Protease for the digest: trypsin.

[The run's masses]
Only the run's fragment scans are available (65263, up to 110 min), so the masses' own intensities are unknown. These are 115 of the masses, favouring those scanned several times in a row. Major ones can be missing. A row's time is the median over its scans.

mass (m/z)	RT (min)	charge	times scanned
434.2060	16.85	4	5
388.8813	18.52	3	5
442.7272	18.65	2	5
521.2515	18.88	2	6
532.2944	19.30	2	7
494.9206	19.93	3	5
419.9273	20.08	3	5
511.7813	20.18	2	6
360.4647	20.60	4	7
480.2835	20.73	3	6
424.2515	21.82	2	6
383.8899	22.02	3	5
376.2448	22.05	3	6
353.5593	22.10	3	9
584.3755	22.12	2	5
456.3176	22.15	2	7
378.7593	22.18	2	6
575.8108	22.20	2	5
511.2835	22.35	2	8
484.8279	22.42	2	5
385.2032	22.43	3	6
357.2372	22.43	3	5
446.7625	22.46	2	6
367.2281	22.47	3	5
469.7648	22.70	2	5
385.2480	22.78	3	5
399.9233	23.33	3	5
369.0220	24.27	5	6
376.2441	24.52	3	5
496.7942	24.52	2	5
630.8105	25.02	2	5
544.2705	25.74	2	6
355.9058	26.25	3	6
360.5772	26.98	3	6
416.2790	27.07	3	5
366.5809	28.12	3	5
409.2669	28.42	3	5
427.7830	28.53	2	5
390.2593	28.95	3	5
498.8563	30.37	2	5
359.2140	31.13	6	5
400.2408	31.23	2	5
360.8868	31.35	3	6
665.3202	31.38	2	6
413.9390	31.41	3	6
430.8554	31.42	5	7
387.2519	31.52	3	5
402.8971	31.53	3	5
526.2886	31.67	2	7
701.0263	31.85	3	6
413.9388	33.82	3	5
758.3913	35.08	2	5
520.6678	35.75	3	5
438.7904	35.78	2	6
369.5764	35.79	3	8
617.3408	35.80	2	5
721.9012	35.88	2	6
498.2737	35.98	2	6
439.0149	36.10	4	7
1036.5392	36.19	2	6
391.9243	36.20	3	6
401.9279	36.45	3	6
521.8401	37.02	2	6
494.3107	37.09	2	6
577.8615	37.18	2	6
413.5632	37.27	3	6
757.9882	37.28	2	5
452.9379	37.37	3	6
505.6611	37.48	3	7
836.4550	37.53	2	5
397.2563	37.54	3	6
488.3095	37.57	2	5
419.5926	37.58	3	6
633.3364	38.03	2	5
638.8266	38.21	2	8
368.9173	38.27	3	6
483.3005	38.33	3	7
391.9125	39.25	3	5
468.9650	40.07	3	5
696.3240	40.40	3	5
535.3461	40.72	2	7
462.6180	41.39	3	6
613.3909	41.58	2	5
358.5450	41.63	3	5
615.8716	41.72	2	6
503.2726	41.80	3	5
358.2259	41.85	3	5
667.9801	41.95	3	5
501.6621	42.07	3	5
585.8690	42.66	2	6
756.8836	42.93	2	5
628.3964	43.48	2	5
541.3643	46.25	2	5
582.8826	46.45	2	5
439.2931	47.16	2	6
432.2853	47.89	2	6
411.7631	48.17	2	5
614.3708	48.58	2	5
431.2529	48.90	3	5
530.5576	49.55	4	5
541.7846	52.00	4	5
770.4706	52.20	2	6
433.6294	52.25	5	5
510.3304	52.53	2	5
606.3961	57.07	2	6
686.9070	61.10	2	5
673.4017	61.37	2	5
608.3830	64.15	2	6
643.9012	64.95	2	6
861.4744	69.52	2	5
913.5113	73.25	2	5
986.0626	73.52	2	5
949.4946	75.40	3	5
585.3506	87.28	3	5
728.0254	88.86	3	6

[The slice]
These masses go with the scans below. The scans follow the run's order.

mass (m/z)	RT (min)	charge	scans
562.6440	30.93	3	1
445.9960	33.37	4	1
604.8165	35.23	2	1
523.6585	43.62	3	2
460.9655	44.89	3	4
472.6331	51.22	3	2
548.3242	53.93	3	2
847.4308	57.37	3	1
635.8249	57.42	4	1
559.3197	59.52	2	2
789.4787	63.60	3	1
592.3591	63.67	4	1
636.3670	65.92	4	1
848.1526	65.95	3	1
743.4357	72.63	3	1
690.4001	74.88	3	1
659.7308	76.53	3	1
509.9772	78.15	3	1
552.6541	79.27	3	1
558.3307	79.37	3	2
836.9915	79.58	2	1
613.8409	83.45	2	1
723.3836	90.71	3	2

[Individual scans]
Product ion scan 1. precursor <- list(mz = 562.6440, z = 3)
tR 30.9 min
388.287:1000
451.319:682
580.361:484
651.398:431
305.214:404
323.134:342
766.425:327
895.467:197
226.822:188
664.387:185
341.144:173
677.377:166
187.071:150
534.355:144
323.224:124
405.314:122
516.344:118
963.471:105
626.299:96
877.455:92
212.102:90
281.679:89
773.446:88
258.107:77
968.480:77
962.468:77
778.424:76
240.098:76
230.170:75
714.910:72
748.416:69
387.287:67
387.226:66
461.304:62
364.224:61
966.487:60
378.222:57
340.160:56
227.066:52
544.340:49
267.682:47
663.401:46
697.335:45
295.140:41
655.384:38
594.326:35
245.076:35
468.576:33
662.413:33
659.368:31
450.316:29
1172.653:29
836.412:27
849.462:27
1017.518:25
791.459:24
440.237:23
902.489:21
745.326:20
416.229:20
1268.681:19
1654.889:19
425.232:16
Peak annotations:
y1	451.319
y2	580.361
y3	651.398
y4	766.425
y5	895.467
y6(2+)	664.387
y7(2+)	714.910
b2	187.071
b3	258.107
b5	791.459
y2-H2O(2+)	281.679
y4-H2O	748.416
y5-H2O	877.455
y6-H2O(2+)	655.384
b3-H2O	240.098
b4-H2O	341.144
b5-H2O	773.446
b5-H2O(2+)	387.226
b6-H2O	902.489
b7-H2O	1017.518
int ED-H2O	227.066
int ED	245.076
int TK(+304.21)-H2O	516.344
int TK(+304.21)	534.355
int K(+304.21)ED-H2O	659.368
int GATK(+304.21)	662.413
int TK(+304.21)E	663.401
int K(+304.21)ED	677.377
int TK(+304.21)ED	778.424
cleaved tag	305.214
Putative IDs: {"EGATK(+304.21)EDAEK(+304.21)": "very strong, 99%"}

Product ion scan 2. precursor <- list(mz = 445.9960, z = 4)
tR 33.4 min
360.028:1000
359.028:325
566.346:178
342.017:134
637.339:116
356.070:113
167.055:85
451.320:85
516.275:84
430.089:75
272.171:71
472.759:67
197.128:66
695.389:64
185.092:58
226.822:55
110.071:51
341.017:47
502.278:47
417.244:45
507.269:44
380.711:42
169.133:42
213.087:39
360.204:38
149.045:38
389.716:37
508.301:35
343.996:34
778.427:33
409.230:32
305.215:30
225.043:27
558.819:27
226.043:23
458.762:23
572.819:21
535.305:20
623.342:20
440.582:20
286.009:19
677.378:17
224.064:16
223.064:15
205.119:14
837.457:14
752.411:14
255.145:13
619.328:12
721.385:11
Peak annotations:
y2	272.171
y3	409.230
y3(2+)	205.119
y4	508.301
y5	637.339
y7	837.457
b3(2+)	360.204
b5(2+)	472.759
b6(2+)	516.275
b7(2+)	572.819
y2-NH3	255.145
y5-H2O	619.328
b6-H2O(2+)	507.269
immonium H	110.071
cleaved tag	305.215
Putative IDs: {"(+304.21)-REEPQSIEVHPR": "very strong, 99%"}

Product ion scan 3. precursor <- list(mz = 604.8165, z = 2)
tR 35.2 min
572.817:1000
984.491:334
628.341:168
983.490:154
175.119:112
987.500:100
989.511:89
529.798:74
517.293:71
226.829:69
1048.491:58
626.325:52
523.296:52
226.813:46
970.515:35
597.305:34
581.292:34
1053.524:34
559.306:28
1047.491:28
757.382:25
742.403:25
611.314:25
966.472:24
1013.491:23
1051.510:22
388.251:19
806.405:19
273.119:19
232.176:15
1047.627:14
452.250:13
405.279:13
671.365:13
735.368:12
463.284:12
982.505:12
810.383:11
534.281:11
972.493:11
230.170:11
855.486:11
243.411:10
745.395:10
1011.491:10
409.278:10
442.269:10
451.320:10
Peak annotations:
y1	175.119
y6	628.341
y7	757.382
b1	452.250
b2	581.292
b4	735.368
b5	806.405
y2-NH3	273.119
y6-NH3	611.314
b2-CH4SO	517.293
b4-CH4SO	671.365
b5-CH4SO	742.403
b6-CH4SO	855.486
b7-CH4SO	970.515
parent-CH4SO(2+)	572.817
Putative IDs: {"(+304.21)-M(+15.99)EPGALDR": "strong, 90%"}

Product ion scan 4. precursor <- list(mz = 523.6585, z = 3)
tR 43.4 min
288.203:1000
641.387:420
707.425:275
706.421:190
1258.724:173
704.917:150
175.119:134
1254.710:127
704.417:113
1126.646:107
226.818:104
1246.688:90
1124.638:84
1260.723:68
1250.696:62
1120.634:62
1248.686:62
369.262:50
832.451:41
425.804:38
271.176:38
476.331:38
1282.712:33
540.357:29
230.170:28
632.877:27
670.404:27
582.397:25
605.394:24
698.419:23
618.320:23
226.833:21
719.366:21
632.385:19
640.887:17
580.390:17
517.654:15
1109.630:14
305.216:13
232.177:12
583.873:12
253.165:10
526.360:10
Peak annotations:
y1	175.119
y2	288.203
y5	618.320
y6	719.366
y7	832.451
b1(2+)	369.262
b2(2+)	425.804
b3(2+)	476.331
b4(2+)	540.357
b5(2+)	583.873
b6(2+)	641.387
y2-NH3	271.176
b6-H2O(2+)	632.385
b6-NH3(2+)	632.877
parent-H2O(3+)	517.654
cleaved tag	305.216
Putative IDs: {"(+304.21)-K(+304.21)LTQSDIR": "very strong, 99%"}

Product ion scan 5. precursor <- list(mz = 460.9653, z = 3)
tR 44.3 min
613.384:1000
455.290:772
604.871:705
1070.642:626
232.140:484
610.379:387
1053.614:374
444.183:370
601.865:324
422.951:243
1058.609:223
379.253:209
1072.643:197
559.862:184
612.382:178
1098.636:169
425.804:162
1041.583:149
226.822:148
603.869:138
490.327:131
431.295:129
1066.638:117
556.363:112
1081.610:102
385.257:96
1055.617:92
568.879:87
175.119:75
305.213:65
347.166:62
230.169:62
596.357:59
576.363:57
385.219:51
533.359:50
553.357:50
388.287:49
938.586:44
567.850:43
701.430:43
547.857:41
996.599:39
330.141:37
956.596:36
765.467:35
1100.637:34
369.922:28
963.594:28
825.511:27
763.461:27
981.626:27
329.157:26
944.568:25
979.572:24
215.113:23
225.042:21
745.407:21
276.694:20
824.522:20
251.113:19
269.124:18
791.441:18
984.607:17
Peak annotations:
y1	175.119
y2	232.140
y3	347.166
y6	963.594
b2(2+)	425.804
y2-NH3	215.113
y3-H2O	329.157
y3-NH3	330.141
parent-NH3(3+)	455.290
cleaved tag	305.213
Putative IDs: {"(+304.21)-LK(+304.21)ALDGR": "moderate, 80%", "anything else": "very weak, 20%"}

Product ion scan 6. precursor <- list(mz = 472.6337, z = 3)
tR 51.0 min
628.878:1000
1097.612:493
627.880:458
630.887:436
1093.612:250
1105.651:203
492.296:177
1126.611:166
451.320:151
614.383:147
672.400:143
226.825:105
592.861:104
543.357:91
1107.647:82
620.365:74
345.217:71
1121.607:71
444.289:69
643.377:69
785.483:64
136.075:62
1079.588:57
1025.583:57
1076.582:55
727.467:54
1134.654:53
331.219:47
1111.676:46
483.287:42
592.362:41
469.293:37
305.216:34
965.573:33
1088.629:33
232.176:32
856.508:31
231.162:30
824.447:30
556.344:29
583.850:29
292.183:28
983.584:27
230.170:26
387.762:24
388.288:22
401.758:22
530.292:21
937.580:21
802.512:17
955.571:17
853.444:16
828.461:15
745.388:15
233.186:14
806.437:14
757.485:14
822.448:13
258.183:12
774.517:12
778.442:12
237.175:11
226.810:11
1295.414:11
Peak annotations: none
Putative IDs: no peptide assigned

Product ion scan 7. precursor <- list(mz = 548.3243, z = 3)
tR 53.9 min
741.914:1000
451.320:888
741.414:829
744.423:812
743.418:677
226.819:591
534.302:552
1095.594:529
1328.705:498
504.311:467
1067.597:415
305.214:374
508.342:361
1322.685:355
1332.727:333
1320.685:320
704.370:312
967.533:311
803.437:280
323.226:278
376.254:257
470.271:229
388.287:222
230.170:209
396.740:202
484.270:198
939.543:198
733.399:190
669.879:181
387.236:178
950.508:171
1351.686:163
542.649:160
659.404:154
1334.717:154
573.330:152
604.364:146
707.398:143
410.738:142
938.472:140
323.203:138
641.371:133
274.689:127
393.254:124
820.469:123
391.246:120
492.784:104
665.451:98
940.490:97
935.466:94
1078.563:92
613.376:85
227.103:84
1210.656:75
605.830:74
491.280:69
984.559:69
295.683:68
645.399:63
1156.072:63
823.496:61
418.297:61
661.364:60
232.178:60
Peak annotations:
y1	451.320
y2(2+)	274.689
y4	823.496
b2(2+)	295.683
b4	820.469
b4(2+)	410.738
b5	967.533
b5(2+)	484.270
b6	1095.594
y3-NH3	659.404
b2-NH3	573.330
b3-NH3	704.370
b4-NH3	803.437
b5-NH3	950.508
b6-NH3	1078.563
a5	939.543
a6	1067.597
parent-NH3(3+)	542.649
cleaved tag	305.214
Putative IDs: {"(+304.21)-REMVFQPK(+304.21)": "very strong, 99%"}

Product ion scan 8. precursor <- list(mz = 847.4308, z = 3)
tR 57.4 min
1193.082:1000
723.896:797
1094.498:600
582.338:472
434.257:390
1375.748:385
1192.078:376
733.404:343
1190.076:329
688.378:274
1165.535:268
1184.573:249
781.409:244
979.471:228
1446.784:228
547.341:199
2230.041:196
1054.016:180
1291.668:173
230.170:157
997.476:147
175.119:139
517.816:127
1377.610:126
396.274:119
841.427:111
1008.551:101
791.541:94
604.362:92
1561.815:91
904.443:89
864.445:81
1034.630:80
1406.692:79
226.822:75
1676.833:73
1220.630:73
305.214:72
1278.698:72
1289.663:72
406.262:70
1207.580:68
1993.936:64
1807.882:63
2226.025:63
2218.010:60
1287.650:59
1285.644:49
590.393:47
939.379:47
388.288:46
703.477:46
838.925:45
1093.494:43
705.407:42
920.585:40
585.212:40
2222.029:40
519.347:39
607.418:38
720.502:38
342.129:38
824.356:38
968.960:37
Peak annotations:
y1	175.119
y2	607.418
y3	720.502
y4	791.541
y4(2+)	396.274
y5	920.585
y6	1034.630
y6(2+)	517.816
y7(2+)	582.338
y8	1278.698
y9	1375.748
y9(2+)	688.378
y10	1446.784
y10(2+)	723.896
y11	1561.815
y11(2+)	781.409
y12	1676.833
y12(2+)	838.925
y13	1807.882
y13(2+)	904.443
y14(2+)	968.960
y15	1993.936
y15(2+)	997.476
y16(2+)	1054.016
b1	434.257
b2	547.341
b3	604.362
b4	733.404
b5	864.445
b6	979.471
b7	1094.498
b8	1165.535
b10	1377.610
y2-NH3	590.393
y3-NH3	703.477
a1	406.262
a2	519.347
a4	705.407
parent-H2O(3+)	841.427
int PDE	342.129
int PDENE	585.212
cleaved tag	305.214
Putative IDs: {"(+304.21)-ELGEMDDAPDENEALK(+304.21)R": "very strong, 99%"}

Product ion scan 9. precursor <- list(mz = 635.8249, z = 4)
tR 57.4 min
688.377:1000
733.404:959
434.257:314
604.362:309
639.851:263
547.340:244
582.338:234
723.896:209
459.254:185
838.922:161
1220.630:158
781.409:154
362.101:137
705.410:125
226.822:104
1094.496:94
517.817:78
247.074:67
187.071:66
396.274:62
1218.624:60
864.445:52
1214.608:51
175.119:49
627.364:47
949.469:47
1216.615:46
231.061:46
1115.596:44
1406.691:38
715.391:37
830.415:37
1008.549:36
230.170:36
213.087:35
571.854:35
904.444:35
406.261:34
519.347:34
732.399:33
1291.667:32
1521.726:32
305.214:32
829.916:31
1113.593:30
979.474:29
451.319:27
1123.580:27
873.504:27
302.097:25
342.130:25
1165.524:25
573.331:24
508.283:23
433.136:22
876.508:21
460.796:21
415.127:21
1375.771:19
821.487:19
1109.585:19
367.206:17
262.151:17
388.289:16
The same neutral mass as scan 8, at another charge and at about the same time. The peaks in common include scan 8's y4(2+), y6(2+), y7(2+), y9(2+), y10(2+), y11(2+), y12(2+) and y13(2+).
Peak annotations:
y1	175.119
y4(2+)	396.274
y5(2+)	460.796
y6(2+)	517.817
y7(2+)	582.338
y8(2+)	639.851
y9(2+)	688.377
y9(3+)	459.254
y10(2+)	723.896
y11(2+)	781.409
y12(2+)	838.922
y13(2+)	904.444
b1	434.257
b2	547.340
b3	604.362
b4	733.404
b5	864.445
b6	979.474
b7	1094.496
b8	1165.524
y7-H2O(2+)	573.331
y12-H2O(2+)	829.916
y12-NH3(2+)	830.415
b4-H2O	715.391
a1	406.261
a2	519.347
a4	705.410
int GE	187.071
int PD	213.087
int DD	231.061
int MD	247.074
int DDA	302.097
int PDE	342.130
int MDD	362.101
int GEMD	433.136
cleaved tag	305.214
Putative IDs: {"(+304.21)-ELGEMDDAPDENEALK(+304.21)R": "very strong, 99%"}

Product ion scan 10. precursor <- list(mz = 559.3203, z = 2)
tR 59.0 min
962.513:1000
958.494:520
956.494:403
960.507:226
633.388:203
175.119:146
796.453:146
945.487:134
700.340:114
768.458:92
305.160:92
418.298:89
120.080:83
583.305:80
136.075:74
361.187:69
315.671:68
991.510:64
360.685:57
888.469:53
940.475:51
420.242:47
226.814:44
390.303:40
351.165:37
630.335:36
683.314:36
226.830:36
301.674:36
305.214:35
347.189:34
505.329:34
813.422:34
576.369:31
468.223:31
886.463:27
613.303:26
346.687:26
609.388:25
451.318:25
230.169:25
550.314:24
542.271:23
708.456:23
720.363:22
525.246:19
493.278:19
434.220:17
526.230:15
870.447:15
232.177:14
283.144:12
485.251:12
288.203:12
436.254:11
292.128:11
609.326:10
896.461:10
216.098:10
Peak annotations:
y1	175.119
y3	485.251
y4	542.271
y5	613.303
y6	700.340
b1	418.298
b2	505.329
b3	576.369
b4	633.388
b5	796.453
y2-NH3	305.160
y3-NH3	468.223
y4-NH3	525.246
y6-NH3	683.314
a1	390.303
a5	768.458
parent-H2O(2+)	550.314
int SAG	216.098
int AGY	292.128
immonium F	120.080
immonium Y	136.075
cleaved tag	305.214
Putative IDs: {"(+304.21)-ISAGYFR": "very strong, 99%"}

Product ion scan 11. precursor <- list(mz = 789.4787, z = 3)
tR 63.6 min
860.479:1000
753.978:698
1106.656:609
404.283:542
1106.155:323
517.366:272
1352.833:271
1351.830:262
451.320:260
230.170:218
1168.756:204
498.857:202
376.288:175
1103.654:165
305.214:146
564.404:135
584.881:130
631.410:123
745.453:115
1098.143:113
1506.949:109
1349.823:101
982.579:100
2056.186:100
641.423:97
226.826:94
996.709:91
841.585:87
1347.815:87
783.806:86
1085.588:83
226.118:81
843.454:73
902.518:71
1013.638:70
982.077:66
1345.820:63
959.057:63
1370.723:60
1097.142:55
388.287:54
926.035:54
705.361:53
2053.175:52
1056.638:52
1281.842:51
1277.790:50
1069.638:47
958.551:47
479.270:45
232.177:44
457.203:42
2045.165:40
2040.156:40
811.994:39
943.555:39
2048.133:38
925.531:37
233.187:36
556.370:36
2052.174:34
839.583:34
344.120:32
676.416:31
Peak annotations:
y1	451.320
y2	564.404
y3	996.709
y3(2+)	498.857
y4(2+)	556.370
y5	1168.756
y5(2+)	584.881
y6	1281.842
y6(2+)	641.423
y8	1506.949
y8(2+)	753.978
y11(2+)	925.531
y12(2+)	982.077
b1	404.283
b2	517.366
b3	631.410
b4	745.453
b5	860.479
b7	1085.588
b10	1370.723
b12(2+)	958.551
b5-NH3	843.454
a1	376.288
parent-NH3(3+)	783.806
int PQ	226.118
int NND	344.120
int INND	457.203
int PQIGDK(+304.21)	943.555
cleaved tag	305.214
y11(2+) iso1	926.035
b12(2+) iso1	959.057
y12(2+) iso1	982.579
Putative IDs: {"(+304.21)-VINNDPQIGDK(+304.21)LK(+304.21)": "very strong, 99%"}

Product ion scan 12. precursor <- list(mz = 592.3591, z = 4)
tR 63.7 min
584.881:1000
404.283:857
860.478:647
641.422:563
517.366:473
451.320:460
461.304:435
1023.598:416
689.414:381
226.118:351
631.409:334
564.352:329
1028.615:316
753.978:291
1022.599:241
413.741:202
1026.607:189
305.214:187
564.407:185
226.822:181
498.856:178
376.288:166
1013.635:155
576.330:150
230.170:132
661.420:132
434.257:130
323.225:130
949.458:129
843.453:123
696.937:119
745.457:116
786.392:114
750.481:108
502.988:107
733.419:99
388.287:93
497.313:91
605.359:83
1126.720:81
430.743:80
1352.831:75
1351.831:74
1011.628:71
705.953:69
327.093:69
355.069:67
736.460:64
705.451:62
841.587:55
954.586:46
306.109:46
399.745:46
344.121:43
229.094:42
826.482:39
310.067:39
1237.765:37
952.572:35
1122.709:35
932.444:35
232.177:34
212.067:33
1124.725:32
The same neutral mass as scan 11, in a different charge state and at about the same time. Recurring here: that scan's b4, b5, y1, y2, y3(2+), y5(2+), y6(2+) and y8(2+).
Peak annotations:
y1	451.320
y2	564.407
y3(2+)	498.856
y5(2+)	584.881
y6(2+)	641.422
y7(2+)	705.451
y8(2+)	753.978
y8(3+)	502.988
b1	404.283
b2	517.366
b3	631.409
b4	745.457
b5	860.478
y7-NH3(2+)	696.937
b5-NH3	843.453
a1	376.288
int PQ	226.118
int NN	229.094
int NND	344.121
int GDK(+304.21)	605.359
int DK(+304.21)L	661.420
cleaved tag	305.214
y7(2+) iso1	705.953
Putative IDs: {"(+304.21)-VINNDPQIGDK(+304.21)LK(+304.21)": "very strong, 99%"}

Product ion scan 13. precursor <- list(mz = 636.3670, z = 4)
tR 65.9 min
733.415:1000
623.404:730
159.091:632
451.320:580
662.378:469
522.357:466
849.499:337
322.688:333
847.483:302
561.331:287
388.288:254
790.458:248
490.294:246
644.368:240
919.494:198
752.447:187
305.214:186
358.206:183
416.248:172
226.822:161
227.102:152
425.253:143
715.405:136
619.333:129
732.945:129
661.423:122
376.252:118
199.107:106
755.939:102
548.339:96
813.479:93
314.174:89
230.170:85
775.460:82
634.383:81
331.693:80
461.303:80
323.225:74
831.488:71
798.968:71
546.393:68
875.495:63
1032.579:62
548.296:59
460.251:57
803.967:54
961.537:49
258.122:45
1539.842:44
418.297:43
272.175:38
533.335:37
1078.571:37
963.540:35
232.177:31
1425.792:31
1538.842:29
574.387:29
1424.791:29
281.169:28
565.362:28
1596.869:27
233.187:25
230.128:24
Peak annotations:
y1	451.320
y2	522.357
y3	623.404
y4	752.447
y5	849.499
y5(2+)	425.253
y6	963.540
y7	1078.571
y8(2+)	755.939
b1	376.252
b2	490.294
b3	561.331
b4	662.378
b5	733.415
b6	919.494
b7	1032.579
b8(2+)	732.945
b9(2+)	790.458
b10(2+)	847.483
y5-H2O	831.488
y5-H2O(2+)	416.248
y9-NH3(2+)	803.967
b4-H2O	644.368
b5-H2O	715.405
a3	533.335
a4	634.383
int PE-CO	199.107
int PE	227.102
int AW-CO	230.128
int AW	258.122
int LK(+304.21)	546.393
int K(+304.21)D	548.339
int LK(+304.21)D	661.423
int LK(+304.21)DN	775.460
immonium W	159.091
cleaved tag	305.214
Putative IDs: {"(+304.21)-ANATAWLK(+304.21)DNPETAK(+304.21)": "very strong, 99%"}

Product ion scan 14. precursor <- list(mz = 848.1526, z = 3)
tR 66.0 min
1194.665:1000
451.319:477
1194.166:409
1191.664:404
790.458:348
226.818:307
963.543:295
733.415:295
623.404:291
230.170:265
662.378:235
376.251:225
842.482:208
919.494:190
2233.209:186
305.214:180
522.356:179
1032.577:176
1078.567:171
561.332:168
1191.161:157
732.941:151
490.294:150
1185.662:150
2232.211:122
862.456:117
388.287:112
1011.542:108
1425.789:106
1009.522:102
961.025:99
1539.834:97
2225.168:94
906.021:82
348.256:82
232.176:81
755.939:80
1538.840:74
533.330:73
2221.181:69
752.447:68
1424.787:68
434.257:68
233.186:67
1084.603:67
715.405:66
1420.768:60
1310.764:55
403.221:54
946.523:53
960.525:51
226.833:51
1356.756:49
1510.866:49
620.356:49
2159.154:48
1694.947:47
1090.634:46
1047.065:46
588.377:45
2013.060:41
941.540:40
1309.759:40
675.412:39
Same neutral mass as scan 13, at another charge and at about the same time. Shared peaks include that scan's b9(2+), y1, y2, y3, y4, y6, y7 and y8(2+).
Peak annotations:
y1	451.319
y2	522.356
y3	623.404
y4	752.447
y6	963.543
y7	1078.567
y8	1510.866
y8(2+)	755.939
b1	376.251
b2	490.294
b3	561.332
b4	662.378
b5	733.415
b6	919.494
b7	1032.577
b8(2+)	732.941
b9(2+)	790.458
b12(2+)	960.525
y6-NH3	946.523
b5-H2O	715.405
a1	348.256
parent-NH3(3+)	842.482
cleaved tag	305.214
b12(2+) iso1	961.025
Putative IDs: {"(+304.21)-ANATAWLK(+304.21)DNPETAK(+304.21)": "very strong, 99%"}
Probably mixed in: (+304.21)-EVSQGGFVFYGNYNSHK(+304.21) (3+), giving y2 588.377, b3 620.356, y3 675.412, b6 862.456, b7 1009.522

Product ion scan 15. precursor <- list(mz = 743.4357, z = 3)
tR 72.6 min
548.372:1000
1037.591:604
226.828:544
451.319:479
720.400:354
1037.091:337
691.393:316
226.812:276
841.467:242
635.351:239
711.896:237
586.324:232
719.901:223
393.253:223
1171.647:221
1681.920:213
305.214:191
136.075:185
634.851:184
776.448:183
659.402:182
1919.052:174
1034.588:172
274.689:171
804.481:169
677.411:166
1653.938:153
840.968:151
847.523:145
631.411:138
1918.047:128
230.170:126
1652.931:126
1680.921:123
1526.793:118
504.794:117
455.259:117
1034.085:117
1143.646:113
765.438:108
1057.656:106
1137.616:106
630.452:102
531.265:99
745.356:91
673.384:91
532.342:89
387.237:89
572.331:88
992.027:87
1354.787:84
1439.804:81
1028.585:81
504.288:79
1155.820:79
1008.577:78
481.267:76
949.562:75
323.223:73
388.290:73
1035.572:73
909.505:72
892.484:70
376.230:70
Peak annotations:
y1	451.319
y2	548.372
y2(2+)	274.689
y3	677.411
y5	847.523
y7	1057.656
b5	909.505
b5(2+)	455.259
b6	1008.577
b6(2+)	504.794
b7	1171.647
b7(2+)	586.324
b8(2+)	634.851
b9(2+)	691.393
b10(2+)	719.901
b11(2+)	776.448
b12	1680.921
b12(2+)	840.968
y3-H2O	659.402
y4-NH3(2+)	387.237
b5-NH3	892.484
a7	1143.646
a12	1652.931
immonium Y	136.075
cleaved tag	305.214
b8(2+) iso1	635.351
b10(2+) iso1	720.400
b12(2+) iso1	841.467
a12 iso1	1653.938
b12 iso1	1681.920
Putative IDs: {"(+304.21)-AFRTEVYPIGIEPK(+304.21)": "very strong, 99%"}

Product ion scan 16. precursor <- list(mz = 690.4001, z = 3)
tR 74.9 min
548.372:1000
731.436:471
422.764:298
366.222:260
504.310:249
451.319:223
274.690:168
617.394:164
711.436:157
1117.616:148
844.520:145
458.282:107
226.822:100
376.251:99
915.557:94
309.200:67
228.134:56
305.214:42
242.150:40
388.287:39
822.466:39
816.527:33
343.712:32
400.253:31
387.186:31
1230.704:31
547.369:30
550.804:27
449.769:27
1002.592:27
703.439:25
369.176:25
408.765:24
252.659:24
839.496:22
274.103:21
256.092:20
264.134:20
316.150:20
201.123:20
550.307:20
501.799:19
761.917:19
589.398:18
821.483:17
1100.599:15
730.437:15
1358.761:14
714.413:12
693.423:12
Peak annotations:
y1	451.319
y2	548.372
y2(2+)	274.690
y3	711.436
y4	839.496
b1	376.251
b2	504.310
b3	617.394
b4	731.436
b5	844.520
b6	915.557
b7	1002.592
b8	1117.616
b9	1230.704
b10	1358.761
y3-H2O	693.423
y4-H2O	821.483
y4-NH3	822.466
b4-NH3	714.413
b8-NH3	1100.599
a3	589.398
a4	703.439
a5	816.527
int LN	228.134
int QL	242.150
int ASD-H2O	256.092
int ASD	274.103
int SDL	316.150
int LASD	387.186
cleaved tag	305.214
Putative IDs: {"(+304.21)-AQLNLASDLQYPK(+304.21)": "very strong, 99%"}

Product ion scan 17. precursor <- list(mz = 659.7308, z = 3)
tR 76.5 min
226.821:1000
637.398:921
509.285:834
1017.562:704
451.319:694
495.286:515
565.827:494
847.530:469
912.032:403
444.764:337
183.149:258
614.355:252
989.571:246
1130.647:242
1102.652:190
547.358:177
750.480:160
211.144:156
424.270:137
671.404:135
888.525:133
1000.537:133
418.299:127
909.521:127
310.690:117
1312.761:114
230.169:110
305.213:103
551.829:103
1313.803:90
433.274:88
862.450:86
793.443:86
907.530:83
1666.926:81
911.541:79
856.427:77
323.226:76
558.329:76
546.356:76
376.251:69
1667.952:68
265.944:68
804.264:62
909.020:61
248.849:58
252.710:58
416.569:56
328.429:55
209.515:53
Peak annotations:
y1	451.319
y2	637.398
y3	750.480
y4	847.530
y4(2+)	424.270
b5	888.525
b5(2+)	444.764
b6	1017.562
b6(2+)	509.285
b7	1130.647
b7(2+)	565.827
b8(2+)	614.355
y2-NH3(2+)	310.690
b2-NH3	558.329
b6-NH3	1000.537
a2	547.358
a6	989.571
a7	1102.652
int IP-CO	183.149
int IP	211.144
cleaved tag	305.213
Putative IDs: {"(+304.21)-RNIAEEIPIWK(+304.21)": "very strong, 99%"}

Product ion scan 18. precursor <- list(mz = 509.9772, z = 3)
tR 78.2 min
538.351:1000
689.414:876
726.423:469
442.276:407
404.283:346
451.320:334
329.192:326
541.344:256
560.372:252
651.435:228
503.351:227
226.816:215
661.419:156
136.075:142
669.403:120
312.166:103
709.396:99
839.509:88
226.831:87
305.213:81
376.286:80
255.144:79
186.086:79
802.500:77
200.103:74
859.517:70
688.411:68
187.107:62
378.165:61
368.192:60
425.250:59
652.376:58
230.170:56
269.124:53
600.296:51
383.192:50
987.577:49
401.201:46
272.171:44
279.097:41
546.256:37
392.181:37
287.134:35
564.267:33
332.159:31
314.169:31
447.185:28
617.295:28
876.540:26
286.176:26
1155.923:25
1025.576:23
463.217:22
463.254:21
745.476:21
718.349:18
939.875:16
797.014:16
Peak annotations:
y2	272.171
y3	329.192
y4	442.276
y5	541.344
y6	669.403
y7	726.423
y8	839.509
y10	1025.576
b1	404.283
b2	503.351
b3	560.372
b4	689.414
b5	802.500
b6	859.517
b7	987.577
y2-NH3	255.144
y3-NH3	312.166
y4-NH3	425.250
y6-NH3	652.376
y7-NH3	709.396
a1	376.286
a4	661.419
int GQ	186.086
cleaved tag	305.213
Putative IDs: {"(+304.21)-VVGQ(+0.98)LGQVLGPR": "very strong, 99%"}

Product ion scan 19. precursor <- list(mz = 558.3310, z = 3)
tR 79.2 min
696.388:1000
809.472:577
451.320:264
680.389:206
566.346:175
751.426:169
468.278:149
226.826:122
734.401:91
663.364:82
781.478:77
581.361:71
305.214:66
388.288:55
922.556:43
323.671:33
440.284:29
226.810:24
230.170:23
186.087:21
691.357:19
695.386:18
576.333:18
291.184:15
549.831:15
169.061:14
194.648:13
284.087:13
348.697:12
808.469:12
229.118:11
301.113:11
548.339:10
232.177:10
Peak annotations:
y1	451.320
y2	566.346
y3	680.389
y4	751.426
b1	468.278
b2	581.361
b3	696.388
b4	809.472
b5	922.556
y2-H2O	548.339
y3-NH3	663.364
y4-NH3	734.401
a1	440.284
a4	781.478
int AN	186.087
int LD	229.118
int AND	301.113
cleaved tag	305.214
Putative IDs: {"(+304.21)-YLDLIANDK(+304.21)": "very strong, 99%"}

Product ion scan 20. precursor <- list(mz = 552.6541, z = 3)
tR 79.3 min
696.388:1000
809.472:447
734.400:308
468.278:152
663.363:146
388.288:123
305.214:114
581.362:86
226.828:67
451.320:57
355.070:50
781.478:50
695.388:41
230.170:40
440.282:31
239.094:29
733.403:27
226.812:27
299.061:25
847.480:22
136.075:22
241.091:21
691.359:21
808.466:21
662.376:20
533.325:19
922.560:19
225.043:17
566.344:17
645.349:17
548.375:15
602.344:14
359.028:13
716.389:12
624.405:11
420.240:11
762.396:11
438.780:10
Relative to scan 19, the neutral mass is about 17.03 Da lighter. Recurring here: that scan's b1, b2, b3, b4, b5, y1 and y2. Moved by the same mass: scan 19's y3 to 663.363, y4 to 734.400.
Peak annotations:
y1	451.320
y2	566.344
y3	663.363
y4	734.400
y5	847.480
b1	468.278
b2	581.362
b3	696.388
b4	809.472
b5	922.560
y3-H2O	645.349
y4-H2O	716.389
a1	440.282
a4	781.478
immonium Y	136.075
cleaved tag	305.214
Putative IDs: {"(+304.21)-YLDLIAN(-17.03)DK(+304.21)": "moderate, 75%", "anything else": "very weak, 25%"}

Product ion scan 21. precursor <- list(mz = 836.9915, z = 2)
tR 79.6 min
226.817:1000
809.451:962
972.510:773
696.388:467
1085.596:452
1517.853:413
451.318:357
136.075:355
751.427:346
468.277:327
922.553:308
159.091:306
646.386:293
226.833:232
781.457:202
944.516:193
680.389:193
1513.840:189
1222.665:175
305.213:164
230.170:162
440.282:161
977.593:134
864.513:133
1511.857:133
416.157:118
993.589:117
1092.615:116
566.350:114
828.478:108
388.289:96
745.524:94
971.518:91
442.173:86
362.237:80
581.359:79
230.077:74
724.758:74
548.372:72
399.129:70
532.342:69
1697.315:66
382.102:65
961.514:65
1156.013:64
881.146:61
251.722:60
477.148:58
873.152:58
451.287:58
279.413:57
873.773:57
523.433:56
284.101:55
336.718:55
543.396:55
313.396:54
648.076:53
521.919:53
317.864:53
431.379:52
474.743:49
Same neutral mass as scan 19, in a different charge state and at about the same time. The peaks in common include scan 19's b1, b2, b3, b5, y1, y2, y3 and y4.
Peak annotations:
y1	451.318
y2	566.350
y3	680.389
y4	751.427
y5	864.513
y6	977.593
y7	1092.615
b1	468.277
b2	581.359
b3	696.388
b5	922.553
b6	993.589
b8	1222.665
a1	440.282
parent-NH3(2+)	828.478
immonium Y	136.075
cleaved tag	305.213
Putative IDs: {"(+304.21)-YLDLIANDK(+304.21)": "very strong, 99%"}

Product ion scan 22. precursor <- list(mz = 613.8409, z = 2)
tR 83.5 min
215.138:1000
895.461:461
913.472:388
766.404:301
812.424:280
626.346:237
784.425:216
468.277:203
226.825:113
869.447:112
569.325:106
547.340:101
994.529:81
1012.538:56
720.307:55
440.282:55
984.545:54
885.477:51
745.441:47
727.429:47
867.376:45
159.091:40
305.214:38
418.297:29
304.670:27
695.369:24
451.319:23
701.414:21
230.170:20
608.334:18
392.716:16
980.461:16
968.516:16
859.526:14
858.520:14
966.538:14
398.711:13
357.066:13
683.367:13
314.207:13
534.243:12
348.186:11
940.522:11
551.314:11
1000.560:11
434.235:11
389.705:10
Peak annotations:
y2	215.138
y3	314.207
b1	468.277
b2	569.325
b3	626.346
b4	812.424
b5	913.472
b6	1012.538
b2-H2O	551.314
b3-H2O	608.334
b5-H2O	895.461
b6-H2O	994.529
a1	440.282
a4	784.425
a5	885.477
a6	984.545
immonium W	159.091
cleaved tag	305.214
Putative IDs: {"(+304.21)-YTGWTVPV": "very strong, 99%"}

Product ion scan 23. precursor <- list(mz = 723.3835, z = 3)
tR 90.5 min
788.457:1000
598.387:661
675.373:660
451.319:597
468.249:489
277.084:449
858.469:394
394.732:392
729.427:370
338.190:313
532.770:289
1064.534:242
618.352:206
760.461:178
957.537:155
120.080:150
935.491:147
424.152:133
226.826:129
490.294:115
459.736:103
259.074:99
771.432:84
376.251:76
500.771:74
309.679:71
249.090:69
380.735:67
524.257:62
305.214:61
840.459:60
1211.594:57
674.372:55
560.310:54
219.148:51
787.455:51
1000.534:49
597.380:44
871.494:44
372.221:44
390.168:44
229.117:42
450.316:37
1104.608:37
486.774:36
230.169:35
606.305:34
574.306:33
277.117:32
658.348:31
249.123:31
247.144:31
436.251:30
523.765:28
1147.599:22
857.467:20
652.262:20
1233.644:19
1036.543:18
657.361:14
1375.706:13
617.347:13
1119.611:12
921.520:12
Peak annotations:
y1	451.319
y2	598.387
y3	729.427
y4	858.469
y5	957.537
y6	1104.608
y7	1233.644
b1	376.251
b2	490.294
b3	618.352
b4	675.373
b5	788.457
b6	935.491
b7	1064.534
b8	1211.594
y4-H2O	840.459
b4-H2O	657.361
b4-NH3	658.348
b5-NH3	771.432
b6-CH4SO	871.494
b7-CH4SO	1000.534
b8-CH4SO	1147.599
b10-CH4SO	1375.706
a5	760.461
a7	1036.543
int FV-CO	219.148
int VE	229.117
int FV	247.144
int M(+15.99)E-CO	249.090
int EF-CO	249.123
int M(+15.99)E-H2O	259.074
int M(+15.99)E	277.084
int EF	277.117
int IM(+15.99)E	390.168
int M(+15.99)EF	424.152
immonium F	120.080
cleaved tag	305.214
Putative IDs: {"(+304.21)-ANQGIM(+15.99)EFVEMFK(+304.21)": "very strong, 99%"}

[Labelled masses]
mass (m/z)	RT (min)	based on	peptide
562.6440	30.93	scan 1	EGATK(+304.21)EDAEK(+304.21)
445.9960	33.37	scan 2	(+304.21)-REEPQSIEVHPR
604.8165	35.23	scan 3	(+304.21)-M(+15.99)EPGALDR
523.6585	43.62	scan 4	(+304.21)-K(+304.21)LTQSDIR
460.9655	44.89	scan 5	(+304.21)-LK(+304.21)ALDGR (uncertain)
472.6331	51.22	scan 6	unassigned
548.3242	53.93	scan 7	(+304.21)-REMVFQPK(+304.21)
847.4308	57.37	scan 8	(+304.21)-ELGEMDDAPDENEALK(+304.21)R
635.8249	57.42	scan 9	(+304.21)-ELGEMDDAPDENEALK(+304.21)R
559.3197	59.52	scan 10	(+304.21)-ISAGYFR
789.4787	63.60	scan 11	(+304.21)-VINNDPQIGDK(+304.21)LK(+304.21)
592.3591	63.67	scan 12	(+304.21)-VINNDPQIGDK(+304.21)LK(+304.21)
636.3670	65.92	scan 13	(+304.21)-ANATAWLK(+304.21)DNPETAK(+304.21)
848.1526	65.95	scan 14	(+304.21)-ANATAWLK(+304.21)DNPETAK(+304.21)
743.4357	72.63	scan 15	(+304.21)-AFRTEVYPIGIEPK(+304.21)
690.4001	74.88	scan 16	(+304.21)-AQLNLASDLQYPK(+304.21)
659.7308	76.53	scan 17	(+304.21)-RNIAEEIPIWK(+304.21)
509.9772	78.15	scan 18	(+304.21)-VVGQ(+0.98)LGQVLGPR
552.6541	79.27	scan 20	(+304.21)-YLDLIAN(-17.03)DK(+304.21) (uncertain)
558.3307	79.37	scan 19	(+304.21)-YLDLIANDK(+304.21)
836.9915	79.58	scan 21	(+304.21)-YLDLIANDK(+304.21)
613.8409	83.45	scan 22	(+304.21)-YTGWTVPV
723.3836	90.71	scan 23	(+304.21)-ANQGIM(+15.99)EFVEMFK(+304.21)